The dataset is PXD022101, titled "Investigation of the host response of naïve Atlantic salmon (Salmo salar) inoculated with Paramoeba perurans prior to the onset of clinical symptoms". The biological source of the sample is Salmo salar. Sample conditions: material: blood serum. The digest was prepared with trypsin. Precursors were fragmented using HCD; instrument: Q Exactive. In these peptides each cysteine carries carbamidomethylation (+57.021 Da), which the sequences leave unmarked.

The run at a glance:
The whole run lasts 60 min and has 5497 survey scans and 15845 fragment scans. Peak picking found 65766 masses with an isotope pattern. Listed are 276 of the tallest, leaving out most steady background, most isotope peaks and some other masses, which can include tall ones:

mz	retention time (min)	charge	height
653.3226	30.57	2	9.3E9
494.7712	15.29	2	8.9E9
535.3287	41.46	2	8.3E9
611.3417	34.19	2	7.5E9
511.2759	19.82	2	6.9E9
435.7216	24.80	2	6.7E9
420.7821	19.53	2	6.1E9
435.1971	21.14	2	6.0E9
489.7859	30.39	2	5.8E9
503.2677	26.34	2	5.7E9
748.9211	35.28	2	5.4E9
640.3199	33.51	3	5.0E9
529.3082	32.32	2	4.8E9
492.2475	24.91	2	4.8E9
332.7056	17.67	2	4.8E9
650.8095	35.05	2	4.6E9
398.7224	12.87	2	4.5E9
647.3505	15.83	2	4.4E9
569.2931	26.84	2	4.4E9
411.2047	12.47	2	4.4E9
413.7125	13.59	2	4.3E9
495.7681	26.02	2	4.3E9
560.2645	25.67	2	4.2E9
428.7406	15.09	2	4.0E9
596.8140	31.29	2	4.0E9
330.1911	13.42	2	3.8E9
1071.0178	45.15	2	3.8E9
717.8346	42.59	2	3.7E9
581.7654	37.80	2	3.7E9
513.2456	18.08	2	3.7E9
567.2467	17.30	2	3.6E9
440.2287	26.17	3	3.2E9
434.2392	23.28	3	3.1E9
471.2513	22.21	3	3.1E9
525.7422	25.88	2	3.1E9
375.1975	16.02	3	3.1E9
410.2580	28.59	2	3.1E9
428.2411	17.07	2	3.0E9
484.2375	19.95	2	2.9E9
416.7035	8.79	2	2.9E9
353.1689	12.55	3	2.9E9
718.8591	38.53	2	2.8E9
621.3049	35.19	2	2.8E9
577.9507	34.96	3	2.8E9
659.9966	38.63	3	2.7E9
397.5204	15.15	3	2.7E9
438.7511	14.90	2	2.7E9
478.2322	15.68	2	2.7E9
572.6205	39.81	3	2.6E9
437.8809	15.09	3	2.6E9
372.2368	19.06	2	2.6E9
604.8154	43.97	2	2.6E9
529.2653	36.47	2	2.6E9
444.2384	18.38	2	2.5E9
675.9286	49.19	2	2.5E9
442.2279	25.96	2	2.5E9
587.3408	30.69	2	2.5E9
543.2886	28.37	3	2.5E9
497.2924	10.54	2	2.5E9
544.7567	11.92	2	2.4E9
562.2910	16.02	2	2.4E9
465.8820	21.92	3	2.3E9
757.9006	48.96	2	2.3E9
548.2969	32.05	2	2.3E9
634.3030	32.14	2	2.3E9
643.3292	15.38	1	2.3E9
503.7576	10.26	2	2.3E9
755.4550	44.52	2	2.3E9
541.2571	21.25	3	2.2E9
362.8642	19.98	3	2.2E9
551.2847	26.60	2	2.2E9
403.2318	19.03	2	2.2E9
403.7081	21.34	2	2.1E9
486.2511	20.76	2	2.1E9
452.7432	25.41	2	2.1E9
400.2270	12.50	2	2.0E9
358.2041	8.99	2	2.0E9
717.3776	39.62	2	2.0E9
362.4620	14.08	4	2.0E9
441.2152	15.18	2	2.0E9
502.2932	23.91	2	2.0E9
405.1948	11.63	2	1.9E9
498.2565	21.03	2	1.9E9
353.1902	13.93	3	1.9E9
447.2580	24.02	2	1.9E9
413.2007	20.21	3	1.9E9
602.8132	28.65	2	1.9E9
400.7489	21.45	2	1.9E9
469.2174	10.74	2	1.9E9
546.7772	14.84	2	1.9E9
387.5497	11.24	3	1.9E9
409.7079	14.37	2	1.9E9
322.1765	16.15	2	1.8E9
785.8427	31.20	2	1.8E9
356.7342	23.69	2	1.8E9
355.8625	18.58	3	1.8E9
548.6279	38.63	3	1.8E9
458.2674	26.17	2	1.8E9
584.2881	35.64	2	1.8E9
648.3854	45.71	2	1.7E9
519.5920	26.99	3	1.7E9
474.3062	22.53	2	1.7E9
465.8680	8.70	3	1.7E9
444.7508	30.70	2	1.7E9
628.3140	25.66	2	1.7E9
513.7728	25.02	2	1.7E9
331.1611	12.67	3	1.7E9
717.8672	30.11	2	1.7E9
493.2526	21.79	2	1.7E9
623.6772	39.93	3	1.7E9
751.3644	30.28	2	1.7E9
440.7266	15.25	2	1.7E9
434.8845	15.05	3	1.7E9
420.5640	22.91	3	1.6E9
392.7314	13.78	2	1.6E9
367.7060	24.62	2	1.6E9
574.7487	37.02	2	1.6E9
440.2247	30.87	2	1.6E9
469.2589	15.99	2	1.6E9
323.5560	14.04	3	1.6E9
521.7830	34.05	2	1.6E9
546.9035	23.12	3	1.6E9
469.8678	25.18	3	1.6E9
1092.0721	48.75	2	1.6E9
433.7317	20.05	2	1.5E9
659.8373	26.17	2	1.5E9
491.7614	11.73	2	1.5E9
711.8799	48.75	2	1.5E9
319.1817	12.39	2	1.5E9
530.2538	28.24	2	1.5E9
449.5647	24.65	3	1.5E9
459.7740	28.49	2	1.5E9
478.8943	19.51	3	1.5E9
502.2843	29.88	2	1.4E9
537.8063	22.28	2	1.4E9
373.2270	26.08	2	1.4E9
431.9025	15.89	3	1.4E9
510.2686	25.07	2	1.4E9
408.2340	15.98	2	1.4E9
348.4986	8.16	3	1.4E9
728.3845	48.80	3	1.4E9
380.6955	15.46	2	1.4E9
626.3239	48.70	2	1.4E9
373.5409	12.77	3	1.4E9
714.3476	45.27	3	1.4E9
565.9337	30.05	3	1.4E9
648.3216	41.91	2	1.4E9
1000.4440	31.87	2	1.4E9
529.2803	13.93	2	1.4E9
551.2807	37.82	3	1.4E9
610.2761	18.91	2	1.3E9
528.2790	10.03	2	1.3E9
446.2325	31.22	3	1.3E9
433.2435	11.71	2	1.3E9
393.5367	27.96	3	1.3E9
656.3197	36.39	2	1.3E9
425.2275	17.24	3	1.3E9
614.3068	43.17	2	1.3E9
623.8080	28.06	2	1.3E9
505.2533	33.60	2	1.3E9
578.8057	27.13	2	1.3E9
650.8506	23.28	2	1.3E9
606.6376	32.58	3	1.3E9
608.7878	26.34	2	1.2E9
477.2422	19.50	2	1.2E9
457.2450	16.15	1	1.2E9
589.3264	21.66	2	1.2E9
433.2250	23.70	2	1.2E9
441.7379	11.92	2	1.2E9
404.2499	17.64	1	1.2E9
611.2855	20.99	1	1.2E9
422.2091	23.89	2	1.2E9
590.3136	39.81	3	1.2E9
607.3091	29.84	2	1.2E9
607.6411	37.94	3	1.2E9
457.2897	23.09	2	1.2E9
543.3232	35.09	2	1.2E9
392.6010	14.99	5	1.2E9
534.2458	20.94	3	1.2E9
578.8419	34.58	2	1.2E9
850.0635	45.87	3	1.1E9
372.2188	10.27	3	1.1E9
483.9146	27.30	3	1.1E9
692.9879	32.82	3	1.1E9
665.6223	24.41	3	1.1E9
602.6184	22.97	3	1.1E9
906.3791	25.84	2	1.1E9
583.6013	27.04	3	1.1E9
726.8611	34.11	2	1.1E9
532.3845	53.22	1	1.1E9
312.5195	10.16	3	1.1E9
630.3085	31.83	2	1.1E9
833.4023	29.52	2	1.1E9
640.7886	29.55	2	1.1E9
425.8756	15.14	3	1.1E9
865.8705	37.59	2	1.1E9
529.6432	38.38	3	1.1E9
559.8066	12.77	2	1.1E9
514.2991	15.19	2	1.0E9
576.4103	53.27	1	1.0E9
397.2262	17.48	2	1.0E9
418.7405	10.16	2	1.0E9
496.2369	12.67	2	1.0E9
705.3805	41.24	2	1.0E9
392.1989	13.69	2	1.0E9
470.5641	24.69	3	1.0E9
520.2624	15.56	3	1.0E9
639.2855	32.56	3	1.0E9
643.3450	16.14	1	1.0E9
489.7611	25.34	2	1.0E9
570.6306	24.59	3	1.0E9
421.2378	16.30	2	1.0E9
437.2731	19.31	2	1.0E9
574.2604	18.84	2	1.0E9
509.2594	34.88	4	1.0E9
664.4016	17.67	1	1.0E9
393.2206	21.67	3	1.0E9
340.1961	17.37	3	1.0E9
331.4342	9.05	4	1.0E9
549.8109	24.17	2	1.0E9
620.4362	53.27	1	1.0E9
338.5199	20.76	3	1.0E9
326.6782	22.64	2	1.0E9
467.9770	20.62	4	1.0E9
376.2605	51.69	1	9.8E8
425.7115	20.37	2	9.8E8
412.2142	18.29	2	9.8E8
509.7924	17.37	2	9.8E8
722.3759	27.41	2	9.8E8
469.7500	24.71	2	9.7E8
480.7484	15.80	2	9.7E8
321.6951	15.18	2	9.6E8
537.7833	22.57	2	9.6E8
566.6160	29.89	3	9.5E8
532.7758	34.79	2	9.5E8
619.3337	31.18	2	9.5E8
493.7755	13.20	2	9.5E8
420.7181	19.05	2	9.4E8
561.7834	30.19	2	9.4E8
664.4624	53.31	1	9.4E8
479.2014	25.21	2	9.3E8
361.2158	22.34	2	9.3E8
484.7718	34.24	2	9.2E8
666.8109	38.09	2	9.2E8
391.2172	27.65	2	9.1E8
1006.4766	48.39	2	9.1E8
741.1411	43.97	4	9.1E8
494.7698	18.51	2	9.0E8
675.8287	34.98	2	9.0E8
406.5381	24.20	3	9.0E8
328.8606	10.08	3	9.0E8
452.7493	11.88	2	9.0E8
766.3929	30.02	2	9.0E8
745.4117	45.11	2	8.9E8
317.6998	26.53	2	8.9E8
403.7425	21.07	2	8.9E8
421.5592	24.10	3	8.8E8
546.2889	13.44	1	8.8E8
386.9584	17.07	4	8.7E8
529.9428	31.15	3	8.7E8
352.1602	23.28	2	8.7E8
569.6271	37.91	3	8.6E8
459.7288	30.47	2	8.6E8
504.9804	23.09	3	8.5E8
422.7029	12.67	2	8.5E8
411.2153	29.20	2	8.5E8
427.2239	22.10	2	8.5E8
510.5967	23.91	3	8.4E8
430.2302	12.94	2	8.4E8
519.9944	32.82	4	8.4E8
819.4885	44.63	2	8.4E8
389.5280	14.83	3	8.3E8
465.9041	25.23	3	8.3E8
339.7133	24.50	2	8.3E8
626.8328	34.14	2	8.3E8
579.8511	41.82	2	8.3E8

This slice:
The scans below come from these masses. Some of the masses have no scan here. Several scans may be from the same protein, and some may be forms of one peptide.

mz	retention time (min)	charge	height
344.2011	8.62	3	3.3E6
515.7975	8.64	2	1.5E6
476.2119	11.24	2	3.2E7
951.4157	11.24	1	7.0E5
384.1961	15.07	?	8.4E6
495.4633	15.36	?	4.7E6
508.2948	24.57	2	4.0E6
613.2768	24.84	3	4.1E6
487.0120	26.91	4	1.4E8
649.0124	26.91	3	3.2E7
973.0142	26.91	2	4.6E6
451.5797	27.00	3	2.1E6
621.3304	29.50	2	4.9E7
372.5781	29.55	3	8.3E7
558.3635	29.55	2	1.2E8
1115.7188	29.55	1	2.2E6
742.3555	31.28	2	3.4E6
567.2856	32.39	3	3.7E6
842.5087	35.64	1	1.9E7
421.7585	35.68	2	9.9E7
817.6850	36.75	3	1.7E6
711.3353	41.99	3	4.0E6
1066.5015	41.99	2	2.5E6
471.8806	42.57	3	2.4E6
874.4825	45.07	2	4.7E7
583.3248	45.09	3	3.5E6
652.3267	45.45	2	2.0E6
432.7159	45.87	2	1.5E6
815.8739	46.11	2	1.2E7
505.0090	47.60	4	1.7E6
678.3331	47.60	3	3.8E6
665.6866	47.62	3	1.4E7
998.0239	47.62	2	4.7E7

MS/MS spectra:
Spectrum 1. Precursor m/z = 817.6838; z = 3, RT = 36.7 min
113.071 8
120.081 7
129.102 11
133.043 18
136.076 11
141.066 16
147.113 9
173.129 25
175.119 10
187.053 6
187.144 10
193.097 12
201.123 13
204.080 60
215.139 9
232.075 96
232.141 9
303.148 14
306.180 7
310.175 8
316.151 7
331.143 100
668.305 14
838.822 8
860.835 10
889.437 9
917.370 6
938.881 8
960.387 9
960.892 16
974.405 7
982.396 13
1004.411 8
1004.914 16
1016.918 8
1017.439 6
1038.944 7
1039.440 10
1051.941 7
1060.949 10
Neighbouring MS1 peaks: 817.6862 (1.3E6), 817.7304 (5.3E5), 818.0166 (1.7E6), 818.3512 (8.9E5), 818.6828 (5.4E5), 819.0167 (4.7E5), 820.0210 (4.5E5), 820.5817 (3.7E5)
Fragment assignments: Imm-F 120.08, a1 133.04, int. IS-CO 173.13, y1 175.12, int. IS 201.12, a2 204.08, b2 232.08, y2 232.14, a3 303.15, b3 331.14, y16(2+) 860.84, y17(2+) 917.37, y18(2+) 960.89, y19(2+) 1004.41, y19(2+)+i 1004.91, y20-H2O(2+) 1051.94, y20(2+) 1060.95
First choice: CAVISSIPGGNSSTFQCNGMEGR + a sodium ion in place of a proton (+21.982 Da) (site open)
Assignment confidence: 40%
Alternatives: other (60%)

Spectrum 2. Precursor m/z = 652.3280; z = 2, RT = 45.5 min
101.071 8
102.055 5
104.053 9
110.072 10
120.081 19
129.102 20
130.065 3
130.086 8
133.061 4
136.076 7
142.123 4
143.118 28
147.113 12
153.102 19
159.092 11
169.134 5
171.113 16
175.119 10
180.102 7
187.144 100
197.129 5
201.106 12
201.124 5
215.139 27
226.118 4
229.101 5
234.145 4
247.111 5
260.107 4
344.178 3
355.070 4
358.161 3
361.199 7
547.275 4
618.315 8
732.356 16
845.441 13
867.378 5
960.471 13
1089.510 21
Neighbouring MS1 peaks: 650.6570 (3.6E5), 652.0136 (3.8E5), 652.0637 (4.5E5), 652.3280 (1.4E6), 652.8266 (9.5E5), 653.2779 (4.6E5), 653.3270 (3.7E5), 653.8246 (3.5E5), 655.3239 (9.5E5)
Fragment assignments: Imm-E 102.06, Imm-W 159.09, y1 175.12, a2 187.14, b2-H2O 197.13, b2 215.14, b3 344.18, int. LED 358.16, y2 361.20, y3 547.28, y4 618.32, y5 732.36, y6 845.44, y7 960.47, y8 1089.51
First choice: TLEDINAWWR
Assignment confidence: 99%

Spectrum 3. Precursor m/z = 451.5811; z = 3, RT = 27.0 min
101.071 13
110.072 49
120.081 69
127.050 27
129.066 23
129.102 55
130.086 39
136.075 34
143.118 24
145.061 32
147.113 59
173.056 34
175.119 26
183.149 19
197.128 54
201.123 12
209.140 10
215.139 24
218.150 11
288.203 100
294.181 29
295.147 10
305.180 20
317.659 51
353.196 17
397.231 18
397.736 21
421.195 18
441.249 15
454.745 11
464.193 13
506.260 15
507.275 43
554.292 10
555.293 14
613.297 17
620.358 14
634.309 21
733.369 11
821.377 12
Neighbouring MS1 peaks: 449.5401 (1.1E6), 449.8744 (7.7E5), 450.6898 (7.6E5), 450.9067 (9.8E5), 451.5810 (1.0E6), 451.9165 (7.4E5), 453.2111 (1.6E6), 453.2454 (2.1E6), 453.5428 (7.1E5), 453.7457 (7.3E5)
Fragment assignments: Imm-H 110.07, y1-H2O 129.10, y1-NH3 130.09, y1 147.11, y2-NH3 201.12, y2 218.15, y3 305.18, b5(2+) 317.66, b3 421.20, y5 507.28, y6 620.36, b5 634.31, b6 733.37
First choice: PWHVNVITTSAK
Assignment confidence: 99%

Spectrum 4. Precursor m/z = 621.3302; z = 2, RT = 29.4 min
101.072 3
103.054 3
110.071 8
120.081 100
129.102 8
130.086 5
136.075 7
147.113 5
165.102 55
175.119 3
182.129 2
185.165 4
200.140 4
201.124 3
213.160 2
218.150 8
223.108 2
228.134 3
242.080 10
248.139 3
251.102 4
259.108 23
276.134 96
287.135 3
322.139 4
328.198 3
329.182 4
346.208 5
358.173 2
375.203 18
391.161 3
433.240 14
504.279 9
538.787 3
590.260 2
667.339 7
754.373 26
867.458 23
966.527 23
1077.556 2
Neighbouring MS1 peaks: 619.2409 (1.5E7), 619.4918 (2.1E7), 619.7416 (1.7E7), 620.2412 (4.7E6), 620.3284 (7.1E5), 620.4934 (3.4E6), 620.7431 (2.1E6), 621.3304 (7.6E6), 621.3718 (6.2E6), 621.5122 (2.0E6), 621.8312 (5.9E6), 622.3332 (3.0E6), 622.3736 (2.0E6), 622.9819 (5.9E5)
Fragment assignments: Imm-Q 101.07, Imm-F 120.08, y1-H2O 129.10, y1-NH3 130.09, Imm-Y 136.08, y1 147.11, int. VI-CO 185.17, y2-H2O 200.14, y2-NH3 201.12, int. VI 213.16, y2 218.15, int. SY-CO 223.11, int. QV 228.13, a2 248.14, int. SY 251.10, b2-NH3 259.11, b2 276.13, int. ASQ 287.14, int. SYA 322.14, y3-H2O 328.20, y3-NH3 329.18, y3 346.21, b3-NH3 358.17, b3 375.20, y4 433.24, y5 504.28, y10-H2O(2+) 538.79, y6 667.34, y7 754.37, y8 867.46, y9 966.53
First choice: FQVISYASQAK
Assignment confidence: 99%

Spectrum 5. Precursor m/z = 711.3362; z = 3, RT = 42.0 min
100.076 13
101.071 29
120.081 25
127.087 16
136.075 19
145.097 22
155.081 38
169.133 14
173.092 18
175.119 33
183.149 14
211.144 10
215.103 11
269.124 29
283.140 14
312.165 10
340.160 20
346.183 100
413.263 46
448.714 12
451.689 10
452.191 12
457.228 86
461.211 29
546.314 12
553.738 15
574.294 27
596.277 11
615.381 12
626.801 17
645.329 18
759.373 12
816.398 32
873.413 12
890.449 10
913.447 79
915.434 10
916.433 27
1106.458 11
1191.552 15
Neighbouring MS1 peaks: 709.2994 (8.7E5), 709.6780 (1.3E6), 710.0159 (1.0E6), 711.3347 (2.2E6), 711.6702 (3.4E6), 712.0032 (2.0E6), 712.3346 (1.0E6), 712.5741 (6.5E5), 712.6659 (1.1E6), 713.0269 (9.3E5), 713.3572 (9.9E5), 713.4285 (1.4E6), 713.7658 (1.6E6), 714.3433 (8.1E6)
Fragment assignments: Imm-Q 101.07, Imm-F 120.08, Imm-Y 136.08, a2 145.10, b2-H2O 155.08, b2 173.09, y1 175.12, int. IP-CO 183.15, int. IP 211.14, int. PGN 269.12, b3-H2O 283.14, int. PGNA 340.16, y3 346.18, y9-NH3(2+) 448.71, y9(2+) 457.23, y4 461.21, y5 574.29, y6 645.33, y7 759.37, y8 816.40, y9 913.45, y17(2+) 916.43
First choice: ATQSSLYEFGIPGNAIDGNR plus a sodium ion in place of a proton (+21.982 Da), site not determined
Assignment confidence: 90%

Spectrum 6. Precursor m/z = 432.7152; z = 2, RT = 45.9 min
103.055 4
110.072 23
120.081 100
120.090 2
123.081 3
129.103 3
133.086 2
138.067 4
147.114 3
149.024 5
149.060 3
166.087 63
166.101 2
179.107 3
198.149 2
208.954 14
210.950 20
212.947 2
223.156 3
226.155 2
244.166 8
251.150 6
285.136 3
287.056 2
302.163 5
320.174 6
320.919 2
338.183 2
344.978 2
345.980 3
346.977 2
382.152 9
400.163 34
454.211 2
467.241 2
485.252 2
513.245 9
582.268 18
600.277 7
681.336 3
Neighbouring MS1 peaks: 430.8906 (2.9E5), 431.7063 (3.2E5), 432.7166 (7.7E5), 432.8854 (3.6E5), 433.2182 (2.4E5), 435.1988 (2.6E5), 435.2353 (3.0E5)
Fragment assignments: Imm-H 110.07, Imm-F 120.08, y1 166.09, int. HI-CO 223.16, int. HI 251.15, int. FH 285.14, int. HIS-H2O 320.17, int. HIS 338.18, b3-H2O 382.15, b3 400.16, a4 485.25, b4 513.25, b5-H2O 582.27, b5 600.28, b6-H2O 681.34
First choice: DFHISVF
Assignment confidence: 95%

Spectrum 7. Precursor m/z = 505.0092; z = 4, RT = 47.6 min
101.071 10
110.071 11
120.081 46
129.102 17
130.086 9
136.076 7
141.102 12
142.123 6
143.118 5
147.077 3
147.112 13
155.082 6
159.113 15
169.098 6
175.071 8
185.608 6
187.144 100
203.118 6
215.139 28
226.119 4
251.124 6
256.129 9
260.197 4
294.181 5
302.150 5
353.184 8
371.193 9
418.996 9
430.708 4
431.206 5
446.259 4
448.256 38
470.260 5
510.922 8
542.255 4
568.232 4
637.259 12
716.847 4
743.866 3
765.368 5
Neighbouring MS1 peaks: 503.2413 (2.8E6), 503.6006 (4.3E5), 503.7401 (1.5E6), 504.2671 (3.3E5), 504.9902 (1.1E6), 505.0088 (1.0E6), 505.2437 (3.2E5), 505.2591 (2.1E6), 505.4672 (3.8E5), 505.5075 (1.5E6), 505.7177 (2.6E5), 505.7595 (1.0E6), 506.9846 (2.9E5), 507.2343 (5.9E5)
Fragment assignments: Imm-F 120.08, y1-H2O 129.10, y1-NH3 130.09, int. PA-CO 141.10, int. SS-CO 147.08, y1 147.11, int. PG 155.08, int. PA 169.10, int. SS 175.07, a2 187.14, b2 215.14, int. PAG 226.12, y2 294.18, int. PGF 302.15, b4-H2O 371.19, y4 448.26, b5-H2O 470.26, y5-NH3 568.23
First choice: TISSVPAGSSLTLAFDPGFK with a sodium ion in place of a proton (+21.982 Da); the site is not settled
Assignment confidence: 40%
Alternatives: other (60%)

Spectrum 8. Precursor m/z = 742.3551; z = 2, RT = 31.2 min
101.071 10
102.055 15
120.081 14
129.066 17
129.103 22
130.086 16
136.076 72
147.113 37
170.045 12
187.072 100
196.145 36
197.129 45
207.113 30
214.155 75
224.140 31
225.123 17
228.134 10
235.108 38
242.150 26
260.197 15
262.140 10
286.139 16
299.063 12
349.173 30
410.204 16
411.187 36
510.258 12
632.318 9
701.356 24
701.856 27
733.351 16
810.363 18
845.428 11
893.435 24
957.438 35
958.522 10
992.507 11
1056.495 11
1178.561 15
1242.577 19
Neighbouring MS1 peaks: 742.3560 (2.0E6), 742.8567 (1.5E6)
Fragment assignments: a1 101.07, Imm-E 102.06, Imm-F 120.08, y1-H2O 129.10, y1-NH3 130.09, y1 147.11, int. GE 187.07, a2 214.16, b2-H2O 224.14, b2-NH3 225.12, b2 242.15, y2 262.14, int. GEV 286.14, y3 349.17, b4-H2O 410.20, b4-NH3 411.19, b5-NH3 510.26, prec-H2O(2+) 733.35, y7 810.36, y8-CH4SO 893.44, y8 957.44, y9-CH4SO 992.51, y9 1056.50, y11 1242.58
First choice: QLGEVFNSM(+15.99)ISDK
Assignment confidence: 99%

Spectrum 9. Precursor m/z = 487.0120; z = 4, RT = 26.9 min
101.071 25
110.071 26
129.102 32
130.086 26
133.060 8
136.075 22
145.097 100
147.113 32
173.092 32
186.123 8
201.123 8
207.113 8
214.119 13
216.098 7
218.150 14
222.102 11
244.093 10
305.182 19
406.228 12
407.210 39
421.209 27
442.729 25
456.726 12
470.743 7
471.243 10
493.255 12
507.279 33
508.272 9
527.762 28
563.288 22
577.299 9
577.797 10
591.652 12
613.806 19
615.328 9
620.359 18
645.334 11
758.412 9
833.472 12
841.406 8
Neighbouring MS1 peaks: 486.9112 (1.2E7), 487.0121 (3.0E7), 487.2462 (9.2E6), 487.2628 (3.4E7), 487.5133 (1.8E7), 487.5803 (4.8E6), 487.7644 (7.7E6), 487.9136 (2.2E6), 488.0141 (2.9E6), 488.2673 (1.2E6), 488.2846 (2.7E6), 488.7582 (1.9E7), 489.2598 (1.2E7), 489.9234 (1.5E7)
Compared with scan 3, the neutral mass is about 592.30 Da heavier. The peaks in common include scan 3's y1, y2, y3, y5 and y6. Moved by the same mass, divided by the ion's charge: that scan's b5(2+) to 613.81 (b10(2+) here).
Fragment assignments: Imm-H 110.07, y1-H2O 129.10, y1-NH3 130.09, Imm-Y 136.08, a2 145.10, y1 147.11, b2 173.09, int. VN-CO 186.12, y2-NH3 201.12, int. VN 214.12, y2 218.15, y3 305.18, y4 406.23, y5 507.28, int. RPWH 577.30, y15(3+) 591.65, b10(2+) 613.81, y16(3+) 615.33, y6 620.36, y8 833.47
First choice: TAYTRPWHVNVITTSAK
Assignment confidence: 99%

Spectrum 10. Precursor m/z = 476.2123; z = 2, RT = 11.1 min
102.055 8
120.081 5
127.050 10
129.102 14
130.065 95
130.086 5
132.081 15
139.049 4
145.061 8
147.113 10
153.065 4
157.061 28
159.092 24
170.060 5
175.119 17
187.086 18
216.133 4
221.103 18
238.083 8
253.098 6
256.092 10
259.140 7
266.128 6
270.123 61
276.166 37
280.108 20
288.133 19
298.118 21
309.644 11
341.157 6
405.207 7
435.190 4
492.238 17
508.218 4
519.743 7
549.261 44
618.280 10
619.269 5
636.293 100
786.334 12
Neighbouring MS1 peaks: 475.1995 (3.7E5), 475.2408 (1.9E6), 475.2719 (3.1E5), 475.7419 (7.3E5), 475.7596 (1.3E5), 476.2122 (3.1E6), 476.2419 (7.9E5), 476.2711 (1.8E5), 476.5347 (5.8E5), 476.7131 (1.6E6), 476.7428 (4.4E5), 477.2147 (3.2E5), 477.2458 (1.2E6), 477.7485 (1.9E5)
Fragment assignments: a1 102.06, int. SG-H2O 127.05, int. SG 145.06, Imm-W 159.09, y1 175.12, y2-NH3 259.14, y5-H2O(2+) 266.13, y2 276.17, a2 288.13, b2-H2O 298.12, y6-H2O(2+) 309.64, y3 405.21, y4 492.24, y5 549.26, y6-H2O 618.28, y6-NH3 619.27, y6 636.29
First choice: EWSGSETR
Assignment confidence: 99%

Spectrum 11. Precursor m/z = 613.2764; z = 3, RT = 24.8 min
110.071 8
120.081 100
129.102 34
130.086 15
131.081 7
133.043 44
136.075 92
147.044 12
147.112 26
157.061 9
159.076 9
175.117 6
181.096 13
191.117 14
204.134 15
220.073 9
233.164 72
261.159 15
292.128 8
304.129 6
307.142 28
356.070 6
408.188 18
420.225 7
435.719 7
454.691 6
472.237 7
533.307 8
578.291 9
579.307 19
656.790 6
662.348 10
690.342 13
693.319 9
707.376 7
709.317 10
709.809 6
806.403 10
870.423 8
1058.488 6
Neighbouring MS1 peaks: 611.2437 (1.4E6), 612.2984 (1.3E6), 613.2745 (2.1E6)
Fragment assignments: Imm-H 110.07, Imm-F 120.08, y1-H2O 129.10, y1-NH3 130.09, int. SA-CO 131.08, Imm-C(cam) 133.04, y1 147.11, int. SA 159.08, a2 233.16, b2 261.16, y2 307.14, y3 408.19, y8(2+) 472.24, y5 578.29, y6 693.32, y14(2+) 709.32, y7 806.40, y9 1058.49
First choice: FLCSGGSADHIDAVTCK
Assignment confidence: 99%

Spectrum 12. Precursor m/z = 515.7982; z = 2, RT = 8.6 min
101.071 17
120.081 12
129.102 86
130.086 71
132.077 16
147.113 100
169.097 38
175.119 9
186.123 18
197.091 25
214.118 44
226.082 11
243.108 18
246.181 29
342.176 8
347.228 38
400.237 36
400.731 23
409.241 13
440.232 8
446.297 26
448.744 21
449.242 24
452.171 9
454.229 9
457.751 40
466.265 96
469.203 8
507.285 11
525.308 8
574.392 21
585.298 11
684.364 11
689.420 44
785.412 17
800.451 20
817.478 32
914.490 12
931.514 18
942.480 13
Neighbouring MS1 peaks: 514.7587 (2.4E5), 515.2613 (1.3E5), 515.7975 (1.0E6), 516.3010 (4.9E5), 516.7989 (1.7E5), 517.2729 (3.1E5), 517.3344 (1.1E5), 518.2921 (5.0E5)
Fragment assignments: Imm-Q 101.07, y1-H2O 129.10, y1-NH3 130.09, y1 147.11, a2 186.12, b2-NH3 197.09, b2 214.12, int. NQ 243.11, y2 246.18, b3 342.18, y3 347.23, y7-H2O(2+) 400.24, y7-NH3(2+) 400.73, y7(2+) 409.24, y4 446.30, y8-NH3(2+) 457.75, y8(2+) 466.27, prec-NH3(2+) 507.29, y5 574.39, b5 585.30, b6 684.36, y6 689.42, b7 785.41, y7-NH3 800.45, y7 817.48, y8-NH3 914.49, y8 931.51
First choice: VNQDKVTVK
Assignment confidence: 99%

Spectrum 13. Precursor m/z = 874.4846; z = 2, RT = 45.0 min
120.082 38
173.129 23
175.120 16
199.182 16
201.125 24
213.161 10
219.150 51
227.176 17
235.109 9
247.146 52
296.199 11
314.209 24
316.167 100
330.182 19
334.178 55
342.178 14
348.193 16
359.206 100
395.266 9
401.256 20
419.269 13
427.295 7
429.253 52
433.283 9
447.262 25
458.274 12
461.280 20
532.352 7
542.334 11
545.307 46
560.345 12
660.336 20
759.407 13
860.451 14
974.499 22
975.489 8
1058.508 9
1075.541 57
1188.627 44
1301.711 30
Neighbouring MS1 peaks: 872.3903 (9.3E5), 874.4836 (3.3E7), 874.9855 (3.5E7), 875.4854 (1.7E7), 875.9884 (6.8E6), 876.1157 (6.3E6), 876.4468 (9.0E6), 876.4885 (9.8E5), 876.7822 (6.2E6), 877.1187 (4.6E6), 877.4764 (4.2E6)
Fragment assignments: Imm-F 120.08, int. SI-CO 173.13, y1 175.12, int. II-CO 199.18, int. SI 201.13, a2 219.15, int. II 227.18, int. FS 235.11, b2 247.15, int. SII-H2O 296.20, int. SII 314.21, b3-H2O 316.17, int. FSI-H2O 330.18, b3 334.18, y3-NH3 342.18, int. FSI 348.19, y3 359.21, a4 419.27, int. SIII 427.30, b4-H2O 429.25, b4 447.26, y4 458.27, int. FSII 461.28, a5 532.35, b5-H2O 542.33, y5 545.31, b5 560.35, y6 660.34, y7 759.41, y8 860.45, y9 974.50, y10-NH3 1058.51, y10 1075.54, y11 1188.63, y12 1301.71
First choice: VFSIIITNTVDSVPSR
Assignment confidence: 99%

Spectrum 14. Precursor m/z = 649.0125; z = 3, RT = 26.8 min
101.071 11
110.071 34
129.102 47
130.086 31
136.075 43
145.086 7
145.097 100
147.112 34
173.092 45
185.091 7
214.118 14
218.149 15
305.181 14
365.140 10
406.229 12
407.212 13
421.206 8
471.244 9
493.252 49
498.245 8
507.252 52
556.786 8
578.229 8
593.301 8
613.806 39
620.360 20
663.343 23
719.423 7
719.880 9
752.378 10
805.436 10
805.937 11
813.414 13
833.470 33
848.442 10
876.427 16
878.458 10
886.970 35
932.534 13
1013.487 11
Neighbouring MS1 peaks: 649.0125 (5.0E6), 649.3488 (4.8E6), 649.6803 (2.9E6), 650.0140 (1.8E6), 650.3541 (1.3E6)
The same neutral mass as scan 9, in a different charge state and at about the same time. The peaks in common include scan 9's b2, b10(2+), y1, y2, y3, y4, y6 and y8.
Fragment assignments: Imm-H 110.07, y1-H2O 129.10, y1-NH3 130.09, Imm-Y 136.08, a2 145.10, y1 147.11, b2 173.09, int. VN 214.12, y2 218.15, y3 305.18, y4 406.23, b8-H2O(2+) 498.25, b8(2+) 507.25, b9(2+) 556.79, b5 593.30, b10(2+) 613.81, y6 620.36, b11(2+) 663.34, y7 719.42, b12(2+) 719.88, y14(2+) 805.44, y14(2+)+i 805.94, y8 833.47, a7 848.44, b7 876.43, y15-NH3(2+) 878.46, y15(2+) 886.97, y9 932.53, b8 1013.49
First choice: TAYTRPWHVNVITTSAK
Assignment confidence: 99%

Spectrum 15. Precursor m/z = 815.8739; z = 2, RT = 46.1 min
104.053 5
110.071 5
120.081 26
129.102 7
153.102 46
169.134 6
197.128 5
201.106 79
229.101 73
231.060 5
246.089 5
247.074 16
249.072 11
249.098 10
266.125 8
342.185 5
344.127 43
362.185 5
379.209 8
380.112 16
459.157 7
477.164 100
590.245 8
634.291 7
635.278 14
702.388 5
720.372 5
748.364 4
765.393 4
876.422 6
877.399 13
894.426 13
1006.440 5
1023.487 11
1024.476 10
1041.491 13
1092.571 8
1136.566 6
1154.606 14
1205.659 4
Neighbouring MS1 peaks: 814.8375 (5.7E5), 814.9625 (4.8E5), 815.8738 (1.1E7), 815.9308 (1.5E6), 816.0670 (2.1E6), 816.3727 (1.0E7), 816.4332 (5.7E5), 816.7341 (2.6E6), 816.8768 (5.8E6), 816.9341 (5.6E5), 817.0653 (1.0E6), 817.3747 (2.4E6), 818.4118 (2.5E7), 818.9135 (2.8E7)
Fragment assignments: Imm-M 104.05, Imm-H 110.07, Imm-F 120.08, int. PM-CO 201.11, int. PM 229.10, y2-H2O 231.06, int. MD 247.07, y2 249.07, b2-NH3 249.10, b2 266.13, int. LPM 342.19, int. PMD 344.13, b3-NH3 362.19, b3 379.21, y3 380.11, y4-H2O 459.16, y4 477.16, y5 590.25, b6-H2O 634.29, b6-NH3 635.28, b7-NH3 748.36, b7 765.39, b8-H2O 876.42, b8-NH3 877.40, b8 894.43, b9-H2O 1023.49, b9-NH3 1024.48, b9 1041.49, b10-H2O 1136.57, b10 1154.61
First choice: QHLGTDLEFLPMDD
Assignment confidence: 99%

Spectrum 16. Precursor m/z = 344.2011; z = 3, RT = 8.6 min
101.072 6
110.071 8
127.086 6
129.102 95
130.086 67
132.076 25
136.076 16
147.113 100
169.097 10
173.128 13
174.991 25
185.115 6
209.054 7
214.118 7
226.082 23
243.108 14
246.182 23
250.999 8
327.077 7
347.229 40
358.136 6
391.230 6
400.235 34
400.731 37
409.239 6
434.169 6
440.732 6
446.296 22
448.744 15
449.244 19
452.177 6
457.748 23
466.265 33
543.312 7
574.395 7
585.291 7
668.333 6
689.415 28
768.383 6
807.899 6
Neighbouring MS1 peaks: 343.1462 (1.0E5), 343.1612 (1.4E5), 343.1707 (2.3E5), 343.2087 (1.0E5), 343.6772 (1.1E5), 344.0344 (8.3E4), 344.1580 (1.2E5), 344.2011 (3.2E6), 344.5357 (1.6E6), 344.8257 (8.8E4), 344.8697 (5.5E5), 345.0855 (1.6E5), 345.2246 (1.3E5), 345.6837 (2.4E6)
Same neutral mass as scan 12, in a different charge state and at about the same time. Recurring here: scan 12's y1, y2, y3, y4, y5, y6, y7(2+) and y8(2+).
Fragment assignments: Imm-Q 101.07, y1-H2O 129.10, y1-NH3 130.09, y1 147.11, b2 214.12, int. NQ 243.11, y2 246.18, y3 347.23, int. NQD 358.14, y7-H2O(2+) 400.24, y7-NH3(2+) 400.73, y7(2+) 409.24, y4 446.30, y8-NH3(2+) 457.75, y8(2+) 466.27, y5 574.40, b5 585.29, y6 689.42, b7-NH3 768.38
First choice: VNQDKVTVK
Assignment confidence: 99%

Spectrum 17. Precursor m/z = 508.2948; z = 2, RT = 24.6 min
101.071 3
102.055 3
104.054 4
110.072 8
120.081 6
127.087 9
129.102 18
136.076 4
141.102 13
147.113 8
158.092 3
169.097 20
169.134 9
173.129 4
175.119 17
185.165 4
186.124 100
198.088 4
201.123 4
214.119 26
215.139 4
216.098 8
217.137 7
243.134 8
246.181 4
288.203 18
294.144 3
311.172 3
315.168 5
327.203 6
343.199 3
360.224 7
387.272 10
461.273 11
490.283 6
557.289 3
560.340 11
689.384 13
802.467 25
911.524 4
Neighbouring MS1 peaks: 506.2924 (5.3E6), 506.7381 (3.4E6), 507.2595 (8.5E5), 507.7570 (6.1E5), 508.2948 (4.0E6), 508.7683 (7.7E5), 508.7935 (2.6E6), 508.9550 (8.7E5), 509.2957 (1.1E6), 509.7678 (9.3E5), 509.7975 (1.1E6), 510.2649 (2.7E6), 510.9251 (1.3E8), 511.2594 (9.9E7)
Fragment assignments: Imm-E 102.06, y1-H2O 129.10, y1 147.11, int. VT-CO 173.13, a2 186.12, int. TN-H2O 198.09, int. VT 201.12, b2 214.12, int. LE-CO 215.14, int. TN 216.10, int. LE 243.13, y2 246.18, int. VTN 315.17, b3 327.20, y3-NH3 343.20, y3 360.22, y4 461.27, y5 560.34, y6 689.38, y7 802.47
First choice: NVLEVTNVK
Assignment confidence: 99%

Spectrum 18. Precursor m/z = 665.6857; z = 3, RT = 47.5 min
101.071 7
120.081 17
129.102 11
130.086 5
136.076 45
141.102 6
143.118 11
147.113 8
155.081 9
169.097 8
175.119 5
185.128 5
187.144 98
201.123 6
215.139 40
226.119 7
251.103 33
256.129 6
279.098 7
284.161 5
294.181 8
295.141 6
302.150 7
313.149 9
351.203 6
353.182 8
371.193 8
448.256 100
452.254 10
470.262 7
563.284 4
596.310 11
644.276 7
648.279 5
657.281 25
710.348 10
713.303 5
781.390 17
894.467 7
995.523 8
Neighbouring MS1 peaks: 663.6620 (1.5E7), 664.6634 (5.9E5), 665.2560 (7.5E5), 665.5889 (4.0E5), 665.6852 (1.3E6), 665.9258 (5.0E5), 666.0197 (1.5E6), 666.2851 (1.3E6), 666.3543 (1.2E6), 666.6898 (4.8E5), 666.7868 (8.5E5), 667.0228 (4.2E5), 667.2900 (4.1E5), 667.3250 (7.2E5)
Fragment assignments: Imm-F 120.08, y1-H2O 129.10, y1-NH3 130.09, int. PA-CO 141.10, y1 147.11, int. PG 155.08, int. PA 169.10, int. LA 185.13, a2 187.14, int. IS 201.12, b2 215.14, int. PAG 226.12, b3-H2O 284.16, y2 294.18, int. PGF 302.15, int. PAGS 313.15, y3 351.20, b4-H2O 371.19, y4 448.26, b5-H2O 470.26, y5 563.28, y6 710.35, y7 781.39, y8 894.47, y9 995.52
First choice: TISSVPAGSSLTLAFDPGFK
Assignment confidence: 99%

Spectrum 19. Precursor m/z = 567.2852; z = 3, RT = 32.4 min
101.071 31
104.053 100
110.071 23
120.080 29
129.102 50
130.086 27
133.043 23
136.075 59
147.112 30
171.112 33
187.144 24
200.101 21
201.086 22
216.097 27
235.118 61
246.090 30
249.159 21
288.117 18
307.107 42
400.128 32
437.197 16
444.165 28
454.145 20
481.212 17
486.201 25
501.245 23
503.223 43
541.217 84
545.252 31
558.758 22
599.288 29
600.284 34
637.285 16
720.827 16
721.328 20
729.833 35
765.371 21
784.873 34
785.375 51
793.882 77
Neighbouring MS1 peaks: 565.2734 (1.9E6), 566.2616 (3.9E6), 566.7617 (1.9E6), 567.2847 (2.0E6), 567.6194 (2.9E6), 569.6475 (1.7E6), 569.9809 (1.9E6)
Fragment assignments: Imm-H 110.07, y1-H2O 129.10, y1-NH3 130.09, y1 147.11, b2 171.11, y10(2+) 558.76, y11-H2O(2+) 599.29, y14(2+) 765.37, y15-H2O(2+) 784.87, y15-NH3(2+) 785.38, y15(2+) 793.88
First choice: IGNSLVDNGIHNPLAK with a calcium ion in place of two protons (+37.947 Da); the site is not settled
Assignment confidence: 40%
Alternatives: other (60%)

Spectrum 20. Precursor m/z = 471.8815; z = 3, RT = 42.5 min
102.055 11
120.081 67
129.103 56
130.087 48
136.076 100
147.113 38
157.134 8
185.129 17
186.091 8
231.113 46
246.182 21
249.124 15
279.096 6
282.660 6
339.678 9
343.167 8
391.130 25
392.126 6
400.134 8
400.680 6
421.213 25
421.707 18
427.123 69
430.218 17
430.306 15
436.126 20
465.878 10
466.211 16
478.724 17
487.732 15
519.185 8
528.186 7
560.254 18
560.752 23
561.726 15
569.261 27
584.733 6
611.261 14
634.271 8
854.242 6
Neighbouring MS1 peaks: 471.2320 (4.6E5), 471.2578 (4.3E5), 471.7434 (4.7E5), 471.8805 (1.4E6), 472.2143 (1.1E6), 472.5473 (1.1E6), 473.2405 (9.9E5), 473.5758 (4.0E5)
Fragment assignments: a1 102.06, Imm-F 120.08, y1-H2O 129.10, y1-NH3 130.09, Imm-Y 136.08, y1 147.11, int. IA-CO 157.13, int. IA 185.13, y2 246.18, a2 249.12, int. YD 279.10, y6-H2O(2+) 339.68, y7-H2O(2+) 421.21, y7-NH3(2+) 421.71, y7(2+) 430.22, y4 430.31, prec-H2O(3+) 465.88, prec-NH3(3+) 466.21, y8-H2O(2+) 478.72, y8(2+) 487.73, y9-H2O(2+) 560.25, y9-NH3(2+) 560.75, y9(2+) 569.26
First choice: EFYDYDIALVK, carrying a potassium ion in place of a proton (+37.956 Da) at an undetermined site
Assignment confidence: 90%

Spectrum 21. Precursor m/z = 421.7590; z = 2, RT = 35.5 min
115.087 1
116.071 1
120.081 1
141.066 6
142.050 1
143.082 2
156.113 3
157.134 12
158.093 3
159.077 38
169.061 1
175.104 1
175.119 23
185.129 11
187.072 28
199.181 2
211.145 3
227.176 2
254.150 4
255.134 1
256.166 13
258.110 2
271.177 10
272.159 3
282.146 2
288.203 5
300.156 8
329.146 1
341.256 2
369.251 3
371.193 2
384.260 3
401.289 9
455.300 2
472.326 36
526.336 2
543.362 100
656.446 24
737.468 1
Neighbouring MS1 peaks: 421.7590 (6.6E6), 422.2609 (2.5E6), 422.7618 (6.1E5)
Fragment assignments: int. AA-CO 115.09, int. AA 143.08, int. AI-CO 157.13, y1-NH3 158.09, a2 159.08, b2-H2O 169.06, y1 175.12, int. AI 185.13, b2 187.07, int. LI-CO 199.18, int. LI 227.18, int. AIA 256.17, y2-NH3 271.18, a3 272.16, b3-H2O 282.15, y2 288.20, b3 300.16, int. IAAL 369.25, b4 371.19, y3-NH3 384.26, y3 401.29, y4-NH3 455.30, y4 472.33, y5-NH3 526.34, y5 543.36, y6 656.45
First choice: DAIAALIR
Assignment confidence: 99%

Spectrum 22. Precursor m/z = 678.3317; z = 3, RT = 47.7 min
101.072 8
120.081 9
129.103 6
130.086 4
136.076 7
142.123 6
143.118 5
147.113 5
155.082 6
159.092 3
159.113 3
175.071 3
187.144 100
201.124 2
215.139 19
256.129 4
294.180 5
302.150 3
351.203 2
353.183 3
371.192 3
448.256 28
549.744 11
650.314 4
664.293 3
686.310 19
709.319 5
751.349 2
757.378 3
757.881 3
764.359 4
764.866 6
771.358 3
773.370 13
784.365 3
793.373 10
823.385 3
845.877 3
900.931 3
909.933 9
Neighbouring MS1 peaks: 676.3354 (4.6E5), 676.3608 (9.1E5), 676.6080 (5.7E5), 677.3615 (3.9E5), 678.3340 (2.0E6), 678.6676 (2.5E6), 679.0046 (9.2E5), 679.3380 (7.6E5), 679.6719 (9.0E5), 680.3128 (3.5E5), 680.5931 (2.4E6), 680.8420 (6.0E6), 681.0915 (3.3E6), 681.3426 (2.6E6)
Fragment assignments: Imm-F 120.08, y1-H2O 129.10, y1-NH3 130.09, y1 147.11, int. PG 155.08, int. SS 175.07, a2 187.14, int. IS 201.12, b2 215.14, y2 294.18, int. PGF 302.15, y3 351.20, b4-H2O 371.19, y4 448.26, y15-H2O(2+) 764.36, y15-H2O(2+)+i 764.87, y15(2+) 773.37, y18-H2O(2+) 900.93, y18(2+) 909.93
First choice: TISSVPAGSSLTLAFDPGFK with a calcium ion in place of two protons (+37.947 Da); the site is not settled
Assignment confidence: 40%
Alternatives: other (60%)

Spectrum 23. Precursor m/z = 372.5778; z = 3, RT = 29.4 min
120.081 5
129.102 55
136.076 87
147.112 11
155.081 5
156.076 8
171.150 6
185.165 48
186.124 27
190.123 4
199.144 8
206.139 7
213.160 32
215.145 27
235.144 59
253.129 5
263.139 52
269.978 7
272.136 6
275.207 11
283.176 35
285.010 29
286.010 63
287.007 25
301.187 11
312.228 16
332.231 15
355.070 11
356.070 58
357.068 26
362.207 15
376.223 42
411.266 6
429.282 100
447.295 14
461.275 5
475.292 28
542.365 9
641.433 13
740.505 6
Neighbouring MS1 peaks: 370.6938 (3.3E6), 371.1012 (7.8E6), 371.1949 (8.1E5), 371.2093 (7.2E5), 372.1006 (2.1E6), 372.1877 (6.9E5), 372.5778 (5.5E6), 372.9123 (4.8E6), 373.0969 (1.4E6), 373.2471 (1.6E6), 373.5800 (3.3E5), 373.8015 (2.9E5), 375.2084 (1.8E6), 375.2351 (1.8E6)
Fragment assignments: y1-H2O 129.10, Imm-Y 136.08, y1 147.11, int. PG 155.08, int. VV-CO 171.15, int. VI-CO 185.17, int. GK 186.12, int. VV 199.14, int. VI 213.16, y4(2+) 215.15, a2 235.14, b2 263.14, y2 275.21, int. PGK 283.18, int. VIV 312.23, y3 332.23, b3 376.22, y4 429.28, a4 447.30, b4 475.29, y5 542.37, y6 641.43, y7 740.51
First choice: YVIVVIPGKK
Assignment confidence: 99%

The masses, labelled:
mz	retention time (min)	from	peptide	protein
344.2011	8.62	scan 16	VNQDKVTVK	C3/C5 convertase (A0A1S3NRD5)
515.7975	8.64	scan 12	VNQDKVTVK	C3/C5 convertase (A0A1S3NRD5)
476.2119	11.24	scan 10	EWSGSETR	C3/C5 convertase (A0A1S3NRD5)
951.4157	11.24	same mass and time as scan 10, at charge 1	EWSGSETR	C3/C5 convertase (A0A1S3NRD5)
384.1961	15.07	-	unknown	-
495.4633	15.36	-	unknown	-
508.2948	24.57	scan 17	NVLEVTNVK	Receptor-type tyrosine-protein phosphatase F (A0ABM3CV27)
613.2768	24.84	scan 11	FLCSGGSADHIDAVTCK	C3/C5 convertase (A0A1S3NRD5)
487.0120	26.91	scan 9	TAYTRPWHVNVITTSAK	C3/C5 convertase (A0A1S3NRD5)
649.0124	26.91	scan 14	TAYTRPWHVNVITTSAK	C3/C5 convertase (A0A1S3NRD5)
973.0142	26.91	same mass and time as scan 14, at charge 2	TAYTRPWHVNVITTSAK	C3/C5 convertase (A0A1S3NRD5)
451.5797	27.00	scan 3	PWHVNVITTSAK	C3/C5 convertase (A0A1S3NRD5)
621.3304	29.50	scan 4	FQVISYASQAK	C3/C5 convertase (A0A1S3NRD5)
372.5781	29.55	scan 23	YVIVVIPGKK	Uncharacterized protein isoform X1 (A0A1S3NSH8)
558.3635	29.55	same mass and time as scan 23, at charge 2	YVIVVIPGKK	Uncharacterized protein isoform X1 (A0A1S3NSH8)
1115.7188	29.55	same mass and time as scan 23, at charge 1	YVIVVIPGKK	Uncharacterized protein isoform X1 (A0A1S3NSH8)
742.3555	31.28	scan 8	QLGEVFNSM(+15.99)ISDK	C3/C5 convertase (A0A1S3NRD5)
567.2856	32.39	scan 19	IGNSLVDNGIHNPLAK plus a calcium ion in place of two protons (+37.947 Da), site not determined (only a guess)	Uncharacterized protein isoform X1 (A0A1S3NSH8), if the peptide is right
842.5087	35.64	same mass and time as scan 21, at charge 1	DAIAALIR	C3/C5 convertase (A0A1S3NRD5)
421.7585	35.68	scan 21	DAIAALIR	C3/C5 convertase (A0A1S3NRD5)
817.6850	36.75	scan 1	CAVISSIPGGNSSTFQCNGMEGR with a sodium ion in place of a proton (+21.982 Da) (unlocalised) (only a guess)	Uncharacterized protein isoform X1 (A0A1S3NSH8), if the peptide is right
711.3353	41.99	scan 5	ATQSSLYEFGIPGNAIDGNR, carrying a sodium ion in place of a proton (+21.982 Da) at an undetermined site	Uncharacterized protein isoform X1 (A0A1S3NSH8)
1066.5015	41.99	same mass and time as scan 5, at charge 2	ATQSSLYEFGIPGNAIDGNR, carrying a sodium ion in place of a proton (+21.982 Da) at an undetermined site	Uncharacterized protein isoform X1 (A0A1S3NSH8)
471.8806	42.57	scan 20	EFYDYDIALVK with a potassium ion in place of a proton (+37.956 Da); the site is not settled	C3/C5 convertase (A0A1S3NRD5)
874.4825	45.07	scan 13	VFSIIITNTVDSVPSR	Uncharacterized protein isoform X1 (A0A1S3NSH8)
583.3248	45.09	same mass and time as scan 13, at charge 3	VFSIIITNTVDSVPSR	Uncharacterized protein isoform X1 (A0A1S3NSH8)
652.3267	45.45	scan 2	TLEDINAWWR	Uncharacterized protein isoform X1 (A0A1S3NSH8)
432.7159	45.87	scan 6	DFHISVF	C3/C5 convertase (A0A1S3NRD5)
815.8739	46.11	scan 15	QHLGTDLEFLPMDD	C3/C5 convertase (A0A1S3NRD5)
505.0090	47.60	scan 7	TISSVPAGSSLTLAFDPGFK and a sodium ion in place of a proton (+21.982 Da), position not fixed by the fragments (only a guess)	Uncharacterized protein isoform X1 (A0A1S3NSH8), if the peptide is right
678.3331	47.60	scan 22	TISSVPAGSSLTLAFDPGFK and a calcium ion in place of two protons (+37.947 Da), position not fixed by the fragments (only a guess)	Uncharacterized protein isoform X1 (A0A1S3NSH8), if the peptide is right
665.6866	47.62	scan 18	TISSVPAGSSLTLAFDPGFK	Uncharacterized protein isoform X1 (A0A1S3NSH8)
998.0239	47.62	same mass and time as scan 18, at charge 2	TISSVPAGSSLTLAFDPGFK	Uncharacterized protein isoform X1 (A0A1S3NSH8)

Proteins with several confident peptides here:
- Scans 2, 5, 13, 18 and 23: 5 peptides of Uncharacterized protein isoform X1 (LOC106581121, A0A1S3NSH8). These scans cover residues 131-150, 189-208, 220-229, 238-253 and 298-307 of its 330 residues. Scans 1, 7, 19 and 22 may belong here too.
- Scans 3, 4, 6, 8, 9, 10, 11, 12, 14, 15, 16, 20 and 21: 11 peptides of C3/C5 convertase (si:ch1073-280e3.1, A0A1S3NRD5). These scans cover residues 234-241, 315-322, 333-343, 489-501, 525-541, 571-579, 611-621, 721-737, 781-787 and 795-808 of its 808 residues.